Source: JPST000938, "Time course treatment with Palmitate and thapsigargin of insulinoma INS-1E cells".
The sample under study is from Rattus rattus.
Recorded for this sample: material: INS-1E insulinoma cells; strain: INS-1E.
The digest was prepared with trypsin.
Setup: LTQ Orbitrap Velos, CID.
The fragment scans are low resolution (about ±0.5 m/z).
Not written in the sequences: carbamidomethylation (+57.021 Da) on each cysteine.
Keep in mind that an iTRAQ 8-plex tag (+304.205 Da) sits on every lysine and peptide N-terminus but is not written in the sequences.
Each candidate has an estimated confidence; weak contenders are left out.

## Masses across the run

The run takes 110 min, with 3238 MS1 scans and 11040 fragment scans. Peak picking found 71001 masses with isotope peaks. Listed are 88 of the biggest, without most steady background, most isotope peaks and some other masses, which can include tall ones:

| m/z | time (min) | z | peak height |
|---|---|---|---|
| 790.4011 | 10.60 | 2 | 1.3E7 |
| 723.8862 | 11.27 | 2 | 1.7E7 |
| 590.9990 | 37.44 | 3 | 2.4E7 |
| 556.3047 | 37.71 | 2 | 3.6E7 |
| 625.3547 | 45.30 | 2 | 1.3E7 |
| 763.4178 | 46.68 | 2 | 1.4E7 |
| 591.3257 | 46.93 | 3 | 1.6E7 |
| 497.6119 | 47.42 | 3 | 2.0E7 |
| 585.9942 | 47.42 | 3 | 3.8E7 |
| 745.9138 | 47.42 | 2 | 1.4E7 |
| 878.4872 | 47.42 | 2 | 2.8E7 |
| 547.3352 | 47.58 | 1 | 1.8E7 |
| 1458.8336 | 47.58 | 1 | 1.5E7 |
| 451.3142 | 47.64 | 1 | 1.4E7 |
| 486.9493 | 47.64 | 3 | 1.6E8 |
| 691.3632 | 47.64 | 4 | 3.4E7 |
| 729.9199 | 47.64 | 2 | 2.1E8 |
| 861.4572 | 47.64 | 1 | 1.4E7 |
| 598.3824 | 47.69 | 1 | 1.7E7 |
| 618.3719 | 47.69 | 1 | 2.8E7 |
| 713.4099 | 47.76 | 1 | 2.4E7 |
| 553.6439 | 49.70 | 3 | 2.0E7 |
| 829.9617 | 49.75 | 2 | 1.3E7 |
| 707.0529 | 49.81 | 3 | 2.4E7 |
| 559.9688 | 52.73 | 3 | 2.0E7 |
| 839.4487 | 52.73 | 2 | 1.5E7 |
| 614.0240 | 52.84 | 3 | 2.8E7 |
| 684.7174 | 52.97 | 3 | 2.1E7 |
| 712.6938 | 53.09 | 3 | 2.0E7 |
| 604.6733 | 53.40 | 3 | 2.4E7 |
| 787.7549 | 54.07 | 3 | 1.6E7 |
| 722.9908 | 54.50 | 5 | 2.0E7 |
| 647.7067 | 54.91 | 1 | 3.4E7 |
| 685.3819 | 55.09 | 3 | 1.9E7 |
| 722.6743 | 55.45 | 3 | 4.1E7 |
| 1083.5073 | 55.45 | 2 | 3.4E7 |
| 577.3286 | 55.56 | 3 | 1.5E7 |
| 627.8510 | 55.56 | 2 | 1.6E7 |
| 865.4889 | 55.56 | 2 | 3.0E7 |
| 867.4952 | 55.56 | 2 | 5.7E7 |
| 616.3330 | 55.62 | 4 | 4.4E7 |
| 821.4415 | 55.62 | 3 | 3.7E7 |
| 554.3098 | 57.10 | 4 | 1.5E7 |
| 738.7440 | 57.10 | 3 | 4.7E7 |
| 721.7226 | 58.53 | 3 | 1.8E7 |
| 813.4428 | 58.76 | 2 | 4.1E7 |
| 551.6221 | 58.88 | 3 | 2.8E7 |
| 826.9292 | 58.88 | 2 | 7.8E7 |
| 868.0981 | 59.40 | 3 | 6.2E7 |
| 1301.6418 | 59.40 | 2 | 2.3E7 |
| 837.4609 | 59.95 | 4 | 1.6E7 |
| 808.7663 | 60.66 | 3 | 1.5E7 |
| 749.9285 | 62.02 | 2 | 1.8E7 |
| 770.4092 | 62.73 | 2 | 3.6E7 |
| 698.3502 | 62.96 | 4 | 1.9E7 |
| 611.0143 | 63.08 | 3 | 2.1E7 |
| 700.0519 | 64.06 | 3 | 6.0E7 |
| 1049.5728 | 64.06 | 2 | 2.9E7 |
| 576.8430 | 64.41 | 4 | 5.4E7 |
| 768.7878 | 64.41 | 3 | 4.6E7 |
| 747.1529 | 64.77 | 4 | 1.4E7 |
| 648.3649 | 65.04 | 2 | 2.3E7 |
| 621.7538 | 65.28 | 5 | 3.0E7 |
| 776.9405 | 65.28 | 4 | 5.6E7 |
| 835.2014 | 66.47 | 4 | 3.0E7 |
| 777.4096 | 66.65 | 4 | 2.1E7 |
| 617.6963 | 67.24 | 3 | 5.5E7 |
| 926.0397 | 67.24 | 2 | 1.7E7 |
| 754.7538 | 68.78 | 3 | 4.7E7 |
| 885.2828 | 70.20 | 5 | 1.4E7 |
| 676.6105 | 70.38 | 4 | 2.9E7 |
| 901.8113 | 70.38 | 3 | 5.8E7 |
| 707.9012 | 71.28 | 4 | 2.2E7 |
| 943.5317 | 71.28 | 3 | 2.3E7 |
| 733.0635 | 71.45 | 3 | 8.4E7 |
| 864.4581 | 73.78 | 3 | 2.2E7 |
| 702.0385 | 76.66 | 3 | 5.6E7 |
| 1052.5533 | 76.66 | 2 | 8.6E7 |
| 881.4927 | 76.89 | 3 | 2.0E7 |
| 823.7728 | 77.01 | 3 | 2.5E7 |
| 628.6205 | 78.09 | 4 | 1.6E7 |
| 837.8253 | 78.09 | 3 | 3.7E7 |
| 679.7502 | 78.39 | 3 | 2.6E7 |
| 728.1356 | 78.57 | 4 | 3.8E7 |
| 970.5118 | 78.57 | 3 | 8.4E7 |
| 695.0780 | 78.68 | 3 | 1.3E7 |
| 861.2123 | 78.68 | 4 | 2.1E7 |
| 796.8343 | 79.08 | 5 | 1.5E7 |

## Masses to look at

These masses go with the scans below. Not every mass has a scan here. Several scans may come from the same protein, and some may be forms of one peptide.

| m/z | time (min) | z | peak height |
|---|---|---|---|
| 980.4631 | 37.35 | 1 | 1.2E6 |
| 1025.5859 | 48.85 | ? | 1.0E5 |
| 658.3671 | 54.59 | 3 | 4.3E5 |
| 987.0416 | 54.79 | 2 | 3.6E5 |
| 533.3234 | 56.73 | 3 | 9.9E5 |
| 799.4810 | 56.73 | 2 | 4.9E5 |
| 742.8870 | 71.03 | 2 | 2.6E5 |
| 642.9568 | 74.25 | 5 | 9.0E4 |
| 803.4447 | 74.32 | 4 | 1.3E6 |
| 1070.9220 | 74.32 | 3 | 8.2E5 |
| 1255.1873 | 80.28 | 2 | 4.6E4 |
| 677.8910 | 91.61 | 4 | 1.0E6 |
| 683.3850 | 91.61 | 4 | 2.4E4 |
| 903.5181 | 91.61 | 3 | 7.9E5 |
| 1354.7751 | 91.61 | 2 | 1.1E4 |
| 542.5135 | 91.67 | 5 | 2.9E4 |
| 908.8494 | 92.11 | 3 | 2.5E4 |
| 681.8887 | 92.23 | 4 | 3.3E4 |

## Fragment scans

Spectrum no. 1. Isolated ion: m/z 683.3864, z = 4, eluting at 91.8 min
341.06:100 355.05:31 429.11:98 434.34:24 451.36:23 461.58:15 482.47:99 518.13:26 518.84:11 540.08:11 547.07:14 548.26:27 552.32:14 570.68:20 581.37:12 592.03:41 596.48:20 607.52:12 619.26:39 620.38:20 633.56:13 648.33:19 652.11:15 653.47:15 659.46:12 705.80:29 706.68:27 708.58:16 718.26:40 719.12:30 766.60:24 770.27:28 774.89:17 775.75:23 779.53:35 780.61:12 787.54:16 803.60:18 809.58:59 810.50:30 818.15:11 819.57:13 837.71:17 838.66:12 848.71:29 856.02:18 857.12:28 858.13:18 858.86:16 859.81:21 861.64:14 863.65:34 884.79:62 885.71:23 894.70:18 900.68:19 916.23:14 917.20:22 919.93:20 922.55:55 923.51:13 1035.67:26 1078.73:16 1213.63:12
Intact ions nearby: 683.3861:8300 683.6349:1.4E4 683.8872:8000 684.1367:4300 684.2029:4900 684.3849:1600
Labelled peaks: none
Matches: no confident match

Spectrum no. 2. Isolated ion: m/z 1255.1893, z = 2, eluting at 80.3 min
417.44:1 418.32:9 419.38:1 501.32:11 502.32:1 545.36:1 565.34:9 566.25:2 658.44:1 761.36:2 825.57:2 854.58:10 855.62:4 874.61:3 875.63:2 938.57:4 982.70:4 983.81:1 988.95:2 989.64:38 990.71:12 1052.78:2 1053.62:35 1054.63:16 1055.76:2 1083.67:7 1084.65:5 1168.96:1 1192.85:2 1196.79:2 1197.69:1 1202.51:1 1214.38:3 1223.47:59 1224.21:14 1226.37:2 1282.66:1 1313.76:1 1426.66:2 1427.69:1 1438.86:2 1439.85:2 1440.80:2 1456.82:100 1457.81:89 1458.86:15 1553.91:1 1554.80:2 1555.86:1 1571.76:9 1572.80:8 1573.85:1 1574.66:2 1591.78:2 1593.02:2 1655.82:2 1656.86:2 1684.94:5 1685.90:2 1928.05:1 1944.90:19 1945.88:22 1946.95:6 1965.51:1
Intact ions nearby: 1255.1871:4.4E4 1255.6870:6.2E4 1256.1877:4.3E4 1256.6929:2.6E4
Labelled peaks:
  545.36 y4
  658.44 y5
  854.58 y7
  982.70 y8
  1083.67 y9
  1196.79 y10
  1456.82 y12
  1571.76 y13
  1684.94 y14
  1944.90 y16
  418.32 b1
  565.34 b2
  825.57 b4
  938.57 b5
  1053.62 b6
  1655.82 b11
  1438.86 y12-H2O
  1439.85 y12-NH3
  419.38 b1 M+1
  566.25 b2 M+1
  855.62 y7 M+1
  983.81 y8 M+1
  1054.63 b6 M+1
  1084.65 y9 M+1
  1197.69 y10 M+1
  1440.80 y12-NH3 M+1
  1457.81 y12 M+1
  1572.80 y13 M+1
  1656.86 b11 M+1
  1685.90 y14 M+1
  1945.88 y16 M+1
Matches: {"LM[+15.9949]PYLDPYITQPVIQIER": "very strong, 99%"}
From: Phosphoinositide 3-kinase regulatory subunit 4 (Pik3r4, P0C0R5, Rattus norvegicus)

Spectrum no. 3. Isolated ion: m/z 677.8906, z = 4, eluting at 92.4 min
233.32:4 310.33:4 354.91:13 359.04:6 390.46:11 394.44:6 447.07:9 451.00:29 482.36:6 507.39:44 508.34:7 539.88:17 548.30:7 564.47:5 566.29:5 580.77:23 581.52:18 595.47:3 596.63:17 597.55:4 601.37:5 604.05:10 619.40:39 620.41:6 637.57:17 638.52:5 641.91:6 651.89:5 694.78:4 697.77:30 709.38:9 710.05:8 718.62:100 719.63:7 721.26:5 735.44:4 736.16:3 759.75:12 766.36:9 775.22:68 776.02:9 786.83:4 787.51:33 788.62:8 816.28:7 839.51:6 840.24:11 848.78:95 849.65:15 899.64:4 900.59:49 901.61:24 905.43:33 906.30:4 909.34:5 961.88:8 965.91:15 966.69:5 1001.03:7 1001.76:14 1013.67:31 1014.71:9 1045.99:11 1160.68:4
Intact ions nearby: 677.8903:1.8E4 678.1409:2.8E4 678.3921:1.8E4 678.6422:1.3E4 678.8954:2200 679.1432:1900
Labelled peaks:
  354.91 y3^2
  390.46 y4^2
  447.07 y5^2
  482.36 y6^2
  539.88 y7^2
  596.63 y8^2
  718.62 y10^2
  775.22 y11^2
  848.78 y12^2
  905.43 y13^2
  604.05 y13^3
  961.88 y14^2
  1045.99 y16^2
  697.77 y16^3
  548.30 b2
  619.40 b3
  787.51 b5
  900.59 b6
  451.00 b6^2
  1013.67 b7
  507.39 b7^2
  1160.68 b8
  637.57 b9^2
  759.75 b11^2
  816.28 b12^2
  909.34 b14^2
  965.91 b15^2
  1001.03 b16^2
  601.37 b3-H2O
  620.41 b3 M+1
  788.62 b5 M+1
  901.61 b6 M+1
  1014.71 b7 M+1
Matches: {"ENAPAIIFIDEIDAIATKR": "very strong, 99%"}
From: 26S proteasome regulatory subunit 6B (Psmc4, Q63570, Rattus norvegicus)

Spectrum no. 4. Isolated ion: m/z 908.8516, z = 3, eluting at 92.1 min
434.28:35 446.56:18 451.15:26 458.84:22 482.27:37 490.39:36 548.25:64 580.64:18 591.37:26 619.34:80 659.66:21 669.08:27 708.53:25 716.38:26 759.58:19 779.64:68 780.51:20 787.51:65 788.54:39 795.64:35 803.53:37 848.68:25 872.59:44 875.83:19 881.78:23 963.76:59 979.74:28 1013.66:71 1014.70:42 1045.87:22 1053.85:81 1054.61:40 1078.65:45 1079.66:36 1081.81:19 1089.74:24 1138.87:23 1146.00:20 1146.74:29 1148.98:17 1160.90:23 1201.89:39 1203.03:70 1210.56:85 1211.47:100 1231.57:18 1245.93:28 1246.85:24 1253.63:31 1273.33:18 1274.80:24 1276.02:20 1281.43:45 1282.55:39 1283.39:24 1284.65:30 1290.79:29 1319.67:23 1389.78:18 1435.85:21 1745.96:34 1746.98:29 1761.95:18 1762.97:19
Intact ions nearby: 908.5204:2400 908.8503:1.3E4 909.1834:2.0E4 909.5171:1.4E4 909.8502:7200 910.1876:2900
Labelled peaks: none
Matches: no peptide assigned

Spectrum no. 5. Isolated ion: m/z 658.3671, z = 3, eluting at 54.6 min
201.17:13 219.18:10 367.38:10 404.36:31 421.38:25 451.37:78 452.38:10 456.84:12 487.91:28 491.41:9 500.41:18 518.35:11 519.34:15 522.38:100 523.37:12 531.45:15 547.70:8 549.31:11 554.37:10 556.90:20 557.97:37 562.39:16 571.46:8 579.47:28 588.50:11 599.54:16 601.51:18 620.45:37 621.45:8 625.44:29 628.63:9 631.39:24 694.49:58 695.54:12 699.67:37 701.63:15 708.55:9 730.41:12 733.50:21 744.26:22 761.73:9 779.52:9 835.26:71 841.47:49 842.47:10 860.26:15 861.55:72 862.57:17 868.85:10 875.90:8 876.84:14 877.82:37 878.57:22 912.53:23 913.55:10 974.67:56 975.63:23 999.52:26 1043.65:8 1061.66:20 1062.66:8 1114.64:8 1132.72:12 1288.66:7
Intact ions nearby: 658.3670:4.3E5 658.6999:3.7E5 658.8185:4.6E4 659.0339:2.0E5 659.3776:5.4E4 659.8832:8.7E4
Labelled peaks:
  451.37 y1
  579.47 y2
  694.49 y3
  841.47 y4
  421.38 y4^2
  912.53 y5
  456.84 y5^2
  999.52 y6
  500.41 y6^2
  556.90 y7^2
  404.36 b1
  491.41 b2
  620.45 b3
  733.50 b4
  861.55 b5
  974.67 b6
  487.91 b6^2
  1061.66 b7
  531.45 b7^2
  1132.72 b8
  562.39 y2-NH3
  1043.65 b7-H2O
  522.38 b7-H2O^2
  1114.64 b8-H2O
  557.97 b8-H2O^2
  631.39 b9-H2O^2
  452.38 y1 M+1
  621.45 b3 M+1
  695.54 y3 M+1
  842.47 y4 M+1
  862.57 b5 M+1
  913.55 y5 M+1
  975.63 b6 M+1
  1062.66 b7 M+1
Matches: {"VSELQLSAM[+15.9949]DQK": "very strong, 99%"}
From: Mitotic arrest deficient 1 like 1 (Mad1l1, A0A8I6A596, Rattus norvegicus)

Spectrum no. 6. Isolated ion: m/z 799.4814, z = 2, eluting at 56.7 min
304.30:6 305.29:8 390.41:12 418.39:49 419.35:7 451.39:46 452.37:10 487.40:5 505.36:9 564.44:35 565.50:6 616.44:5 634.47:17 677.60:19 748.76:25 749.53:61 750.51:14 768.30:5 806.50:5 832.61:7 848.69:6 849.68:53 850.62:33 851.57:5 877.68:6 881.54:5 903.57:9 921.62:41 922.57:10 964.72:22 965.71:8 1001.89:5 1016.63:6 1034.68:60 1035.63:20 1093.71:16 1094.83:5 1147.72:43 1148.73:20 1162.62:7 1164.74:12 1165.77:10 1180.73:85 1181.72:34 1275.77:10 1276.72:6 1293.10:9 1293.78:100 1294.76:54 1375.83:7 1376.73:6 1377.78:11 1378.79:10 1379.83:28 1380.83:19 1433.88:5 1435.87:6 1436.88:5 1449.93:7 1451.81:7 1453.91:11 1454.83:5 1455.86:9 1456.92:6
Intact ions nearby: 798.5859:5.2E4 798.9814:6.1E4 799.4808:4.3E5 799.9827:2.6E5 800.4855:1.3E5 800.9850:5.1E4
Labelled peaks:
  451.39 y1
  564.44 y2
  677.60 y3
  748.76 y4
  849.68 y5
  964.72 y6
  1093.71 y7
  1180.73 y8
  418.39 b1
  505.36 b2
  634.47 b3
  749.53 b4
  921.62 b6
  1034.68 b7
  1147.72 b8
  487.40 b2-H2O
  616.44 b3-H2O
  903.57 b6-H2O
  1016.63 b7-H2O
  390.41 a1
  419.35 b1 M+1
  452.37 y1 M+1
  565.50 y2 M+1
  750.51 b4 M+1
  922.57 b6 M+1
  965.71 y6 M+1
  1035.63 b7 M+1
  1094.83 y7 M+1
  1148.73 b8 M+1
  1181.72 y8 M+1
Matches: {"ISEDTAILK": "very strong, 99%"}
From: KIAA0319 like (Kiaa0319l, A0A8I6APE1, Rattus norvegicus)

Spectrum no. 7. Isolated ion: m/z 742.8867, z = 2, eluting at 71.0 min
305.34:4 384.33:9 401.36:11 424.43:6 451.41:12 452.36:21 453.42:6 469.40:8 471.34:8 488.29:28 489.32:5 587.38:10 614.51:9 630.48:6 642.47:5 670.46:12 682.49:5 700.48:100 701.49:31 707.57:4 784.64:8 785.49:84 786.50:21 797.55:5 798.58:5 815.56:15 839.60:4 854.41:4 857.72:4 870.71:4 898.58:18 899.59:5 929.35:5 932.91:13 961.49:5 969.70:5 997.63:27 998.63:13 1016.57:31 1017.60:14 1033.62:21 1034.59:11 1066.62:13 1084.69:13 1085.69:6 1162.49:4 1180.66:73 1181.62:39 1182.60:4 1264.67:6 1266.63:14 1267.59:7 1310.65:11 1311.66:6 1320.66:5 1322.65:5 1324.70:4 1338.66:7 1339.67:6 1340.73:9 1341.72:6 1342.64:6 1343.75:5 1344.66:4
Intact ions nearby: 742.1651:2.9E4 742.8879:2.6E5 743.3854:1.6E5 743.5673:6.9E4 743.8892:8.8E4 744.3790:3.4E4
Labelled peaks:
  401.36 y3
  488.29 y4
  587.38 y5
  700.48 y6
  815.56 y7
  1033.62 y8
  452.36 b1
  670.46 b2
  785.49 b3
  898.58 b4
  997.63 b5
  1084.69 b6
  1310.65 b8
  384.33 y3-NH3
  471.34 y4-NH3
  682.49 y6-H2O
  797.55 y7-H2O
  1016.57 y8-NH3
  1066.62 b6-H2O
  424.43 a1
  642.47 a2
  969.70 a5
  453.42 b1 M+1
  489.32 y4 M+1
  701.49 y6 M+1
  786.50 b3 M+1
  899.59 b4 M+1
  998.63 b5 M+1
  1017.60 y8-NH3 M+1
  1034.59 y8 M+1
  1085.69 b6 M+1
  1311.66 b8 M+1
Matches: {"FW[+31.9898]DLVSPER": "strong, 90%"}
From: Phosphoinositide 3-kinase regulatory subunit 4 (Pik3r4, P0C0R5, Rattus norvegicus)

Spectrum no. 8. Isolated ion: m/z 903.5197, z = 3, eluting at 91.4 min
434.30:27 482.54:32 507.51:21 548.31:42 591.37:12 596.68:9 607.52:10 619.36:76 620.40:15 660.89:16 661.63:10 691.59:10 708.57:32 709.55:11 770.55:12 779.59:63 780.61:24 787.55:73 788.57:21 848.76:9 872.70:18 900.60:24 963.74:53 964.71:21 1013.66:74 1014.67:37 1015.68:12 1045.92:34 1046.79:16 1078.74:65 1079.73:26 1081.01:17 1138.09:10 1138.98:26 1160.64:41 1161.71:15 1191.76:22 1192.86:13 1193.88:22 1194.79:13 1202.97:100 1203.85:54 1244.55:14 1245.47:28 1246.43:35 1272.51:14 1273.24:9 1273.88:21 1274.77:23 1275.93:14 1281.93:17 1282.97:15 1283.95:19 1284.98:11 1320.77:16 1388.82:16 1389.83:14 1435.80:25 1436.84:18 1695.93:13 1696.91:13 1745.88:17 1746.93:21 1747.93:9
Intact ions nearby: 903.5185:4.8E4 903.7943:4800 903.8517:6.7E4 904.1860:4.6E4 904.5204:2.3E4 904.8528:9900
Same neutral mass as scan 3, in a different charge state. Shared peaks include scan 3's b6, b7, b7^2, b8, y6^2, y8^2, y12^2 and y16^2.
Labelled peaks:
  607.52 y2
  708.57 y3
  779.59 y4
  963.74 y6
  482.54 y6^2
  1078.74 y7
  1191.76 y8
  596.68 y8^2
  1320.77 y9
  660.89 y9^2
  1435.80 y10
  1695.93 y12
  848.76 y12^2
  1045.92 y16^2
  1138.09 y18^2
  434.30 b1
  548.31 b2
  619.36 b3
  787.55 b5
  900.60 b6
  1013.66 b7
  507.51 b7^2
  1160.64 b8
  1273.88 b9
  1388.82 b10
  1745.88 b13
  770.55 b5-NH3
  591.37 a3
  691.59 y3-NH3 or y16-H2O^3
  620.40 b3 M+1
  709.55 y3 M+1
  780.61 y4 M+1
  788.57 b5 M+1
  964.71 y6 M+1
  1014.67 b7 M+1
  1079.73 y7 M+1
  1161.71 b8 M+1
  1192.86 y8 M+1
  1389.83 b10 M+1
  1436.84 y10 M+1
  1696.91 y12 M+1
  1746.93 b13 M+1
Matches: {"ENAPAIIFIDEIDAIATKR": "very strong, 99%"}
From: 26S proteasome regulatory subunit 6B (Psmc4, Q63570, Rattus norvegicus)

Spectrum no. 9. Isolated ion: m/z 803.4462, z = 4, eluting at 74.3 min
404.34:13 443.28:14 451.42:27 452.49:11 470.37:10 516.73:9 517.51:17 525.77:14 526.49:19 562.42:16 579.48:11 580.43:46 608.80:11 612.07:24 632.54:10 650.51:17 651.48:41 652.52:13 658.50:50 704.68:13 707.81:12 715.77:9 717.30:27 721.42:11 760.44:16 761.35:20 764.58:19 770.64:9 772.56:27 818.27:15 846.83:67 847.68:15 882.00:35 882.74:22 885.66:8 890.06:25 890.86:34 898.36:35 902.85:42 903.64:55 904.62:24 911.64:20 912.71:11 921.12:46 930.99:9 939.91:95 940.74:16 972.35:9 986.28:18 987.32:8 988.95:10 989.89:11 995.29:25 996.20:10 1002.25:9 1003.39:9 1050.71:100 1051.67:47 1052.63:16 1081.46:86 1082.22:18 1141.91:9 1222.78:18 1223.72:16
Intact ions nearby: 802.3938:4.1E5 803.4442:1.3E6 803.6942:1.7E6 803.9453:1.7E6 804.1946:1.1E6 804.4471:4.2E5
Labelled peaks:
  451.42 y1
  580.43 y2
  651.48 y3
  764.58 y4
  911.64 y5
  1222.78 y8
  612.07 y8^2
  704.68 y10^2
  818.27 y12^2
  846.83 y13^2
  890.06 y14^2
  939.91 y15^2
  1081.46 y18^2
  404.34 b1
  517.51 b2
  632.54 b3
  903.64 b6
  1050.71 b7
  760.44 b12^2
  902.85 b15^2
  995.29 b17^2
  562.42 y2-H2O
  772.56 b5-H2O
  885.66 b6-H2O
  986.28 b17-H2O^2
  452.49 y1 M+1
  652.52 y3 M+1
  904.62 b6 M+1
  912.71 y5 M+1
  1051.67 b7 M+1
  1223.72 y8 M+1
Matches: {"VIDASIM[+15.9949]PSVVSGNLNAPTIM[+15.9949]IAEK": "very strong, 99%"}
From: Choline dehydrogenase, mitochondrial (Chdh, Q6UPE0, Rattus norvegicus)

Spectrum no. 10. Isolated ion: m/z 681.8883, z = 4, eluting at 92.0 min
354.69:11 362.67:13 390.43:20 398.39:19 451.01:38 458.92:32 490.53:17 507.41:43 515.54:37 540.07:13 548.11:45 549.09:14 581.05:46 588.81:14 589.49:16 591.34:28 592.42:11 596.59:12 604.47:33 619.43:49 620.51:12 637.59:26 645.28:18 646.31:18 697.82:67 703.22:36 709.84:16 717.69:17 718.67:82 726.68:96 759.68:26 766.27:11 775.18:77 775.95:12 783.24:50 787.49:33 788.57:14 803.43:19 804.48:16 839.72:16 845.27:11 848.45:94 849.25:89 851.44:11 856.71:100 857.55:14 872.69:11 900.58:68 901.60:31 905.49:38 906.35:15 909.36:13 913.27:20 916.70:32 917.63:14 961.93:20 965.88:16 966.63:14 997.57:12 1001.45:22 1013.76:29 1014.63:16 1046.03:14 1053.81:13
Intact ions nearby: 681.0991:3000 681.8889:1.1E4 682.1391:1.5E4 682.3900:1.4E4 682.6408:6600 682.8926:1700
Labelled peaks: none
Matches: unidentified

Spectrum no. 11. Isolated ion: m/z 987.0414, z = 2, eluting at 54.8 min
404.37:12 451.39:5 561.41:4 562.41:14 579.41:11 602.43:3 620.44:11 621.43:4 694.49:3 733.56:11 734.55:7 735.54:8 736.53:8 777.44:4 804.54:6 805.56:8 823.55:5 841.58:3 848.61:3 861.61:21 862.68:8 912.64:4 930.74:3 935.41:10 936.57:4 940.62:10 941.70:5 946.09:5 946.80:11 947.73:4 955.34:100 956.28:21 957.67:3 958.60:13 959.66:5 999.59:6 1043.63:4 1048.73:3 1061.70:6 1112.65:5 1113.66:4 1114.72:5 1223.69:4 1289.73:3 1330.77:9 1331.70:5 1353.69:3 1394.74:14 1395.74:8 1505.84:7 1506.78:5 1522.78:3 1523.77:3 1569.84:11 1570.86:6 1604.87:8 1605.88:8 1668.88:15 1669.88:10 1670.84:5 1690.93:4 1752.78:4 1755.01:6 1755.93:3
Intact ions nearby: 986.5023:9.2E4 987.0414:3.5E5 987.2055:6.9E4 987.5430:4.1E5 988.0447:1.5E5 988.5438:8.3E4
Same neutral mass as scan 5, in a different charge state and at about the same time. The peaks in common include that scan's b5, b7, y1, y2, y3, y4, y5 and y6.
Labelled peaks:
  451.39 y1
  579.41 y2
  694.49 y3
  841.58 y4
  912.64 y5
  999.59 y6
  1112.65 y7
  1353.69 y9
  1569.84 y11
  404.37 b1
  620.44 b3
  733.56 b4
  861.61 b5
  1061.70 b7
  1394.74 b10
  1522.78 b11
  561.41 y2-H2O
  562.41 y2-NH3
  823.55 y4-H2O
  1223.69 y8-NH3
  602.43 b3-H2O
  957.67 b6-NH3
  1043.63 b7-H2O
  1114.72 b8-H2O
  1505.84 b11-NH3
  621.43 b3 M+1
  734.55 b4 M+1
  862.68 b5 M+1
  1113.66 y7 M+1
  1395.74 b10 M+1
  1506.78 b11-NH3 M+1
  1523.77 b11 M+1
  1570.86 y11 M+1
Matches: {"VSELQLSAM[+15.9949]DQK": "very strong, 99%"}
From: Mitotic arrest deficient 1 like 1 (Mad1l1, A0A8I6A596, Rattus norvegicus)

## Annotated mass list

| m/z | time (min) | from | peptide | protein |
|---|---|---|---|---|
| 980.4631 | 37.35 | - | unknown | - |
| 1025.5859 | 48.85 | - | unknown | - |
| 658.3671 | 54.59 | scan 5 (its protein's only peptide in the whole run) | VSELQLSAM[+15.9949]DQK | Mad1l1 (rests on one peptide) |
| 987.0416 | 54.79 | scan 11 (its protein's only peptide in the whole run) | VSELQLSAM[+15.9949]DQK | Mad1l1 (rests on one peptide) |
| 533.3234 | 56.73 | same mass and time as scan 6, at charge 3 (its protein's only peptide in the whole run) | ISEDTAILK | KIAA0319 like (A0A8I6APE1) (rests on one peptide) |
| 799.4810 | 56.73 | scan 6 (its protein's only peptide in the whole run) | ISEDTAILK | KIAA0319 like (A0A8I6APE1) (rests on one peptide) |
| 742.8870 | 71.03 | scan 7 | FW[+31.9898]DLVSPER | Pik3r4 |
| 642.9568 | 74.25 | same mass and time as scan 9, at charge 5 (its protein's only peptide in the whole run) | VIDASIM[+15.9949]PSVVSGNLNAPTIM[+15.9949]IAEK | Chdh (rests on one peptide) |
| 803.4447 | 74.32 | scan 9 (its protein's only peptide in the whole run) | VIDASIM[+15.9949]PSVVSGNLNAPTIM[+15.9949]IAEK | Chdh (rests on one peptide) |
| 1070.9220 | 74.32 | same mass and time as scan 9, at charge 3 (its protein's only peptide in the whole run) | VIDASIM[+15.9949]PSVVSGNLNAPTIM[+15.9949]IAEK | Chdh (rests on one peptide) |
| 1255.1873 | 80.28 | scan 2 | LM[+15.9949]PYLDPYITQPVIQIER | Pik3r4 |
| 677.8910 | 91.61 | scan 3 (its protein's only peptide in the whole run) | ENAPAIIFIDEIDAIATKR | Psmc4 (rests on one peptide) |
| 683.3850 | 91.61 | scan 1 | unknown | - |
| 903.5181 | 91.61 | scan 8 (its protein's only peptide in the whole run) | ENAPAIIFIDEIDAIATKR | Psmc4 (rests on one peptide) |
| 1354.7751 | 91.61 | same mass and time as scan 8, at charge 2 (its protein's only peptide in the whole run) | ENAPAIIFIDEIDAIATKR | Psmc4 (rests on one peptide) |
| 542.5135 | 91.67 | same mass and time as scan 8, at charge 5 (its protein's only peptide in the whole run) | ENAPAIIFIDEIDAIATKR | Psmc4 (rests on one peptide) |
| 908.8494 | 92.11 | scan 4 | unknown | - |
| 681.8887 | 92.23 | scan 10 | unknown | - |

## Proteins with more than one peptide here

- Scans 2 and 7: 2 peptides of Phosphoinositide 3-kinase regulatory subunit 4 (Pik3r4, P0C0R5, Rattus norvegicus). These scans cover residues 695-712 and 1267-1275 of its 1358 residues.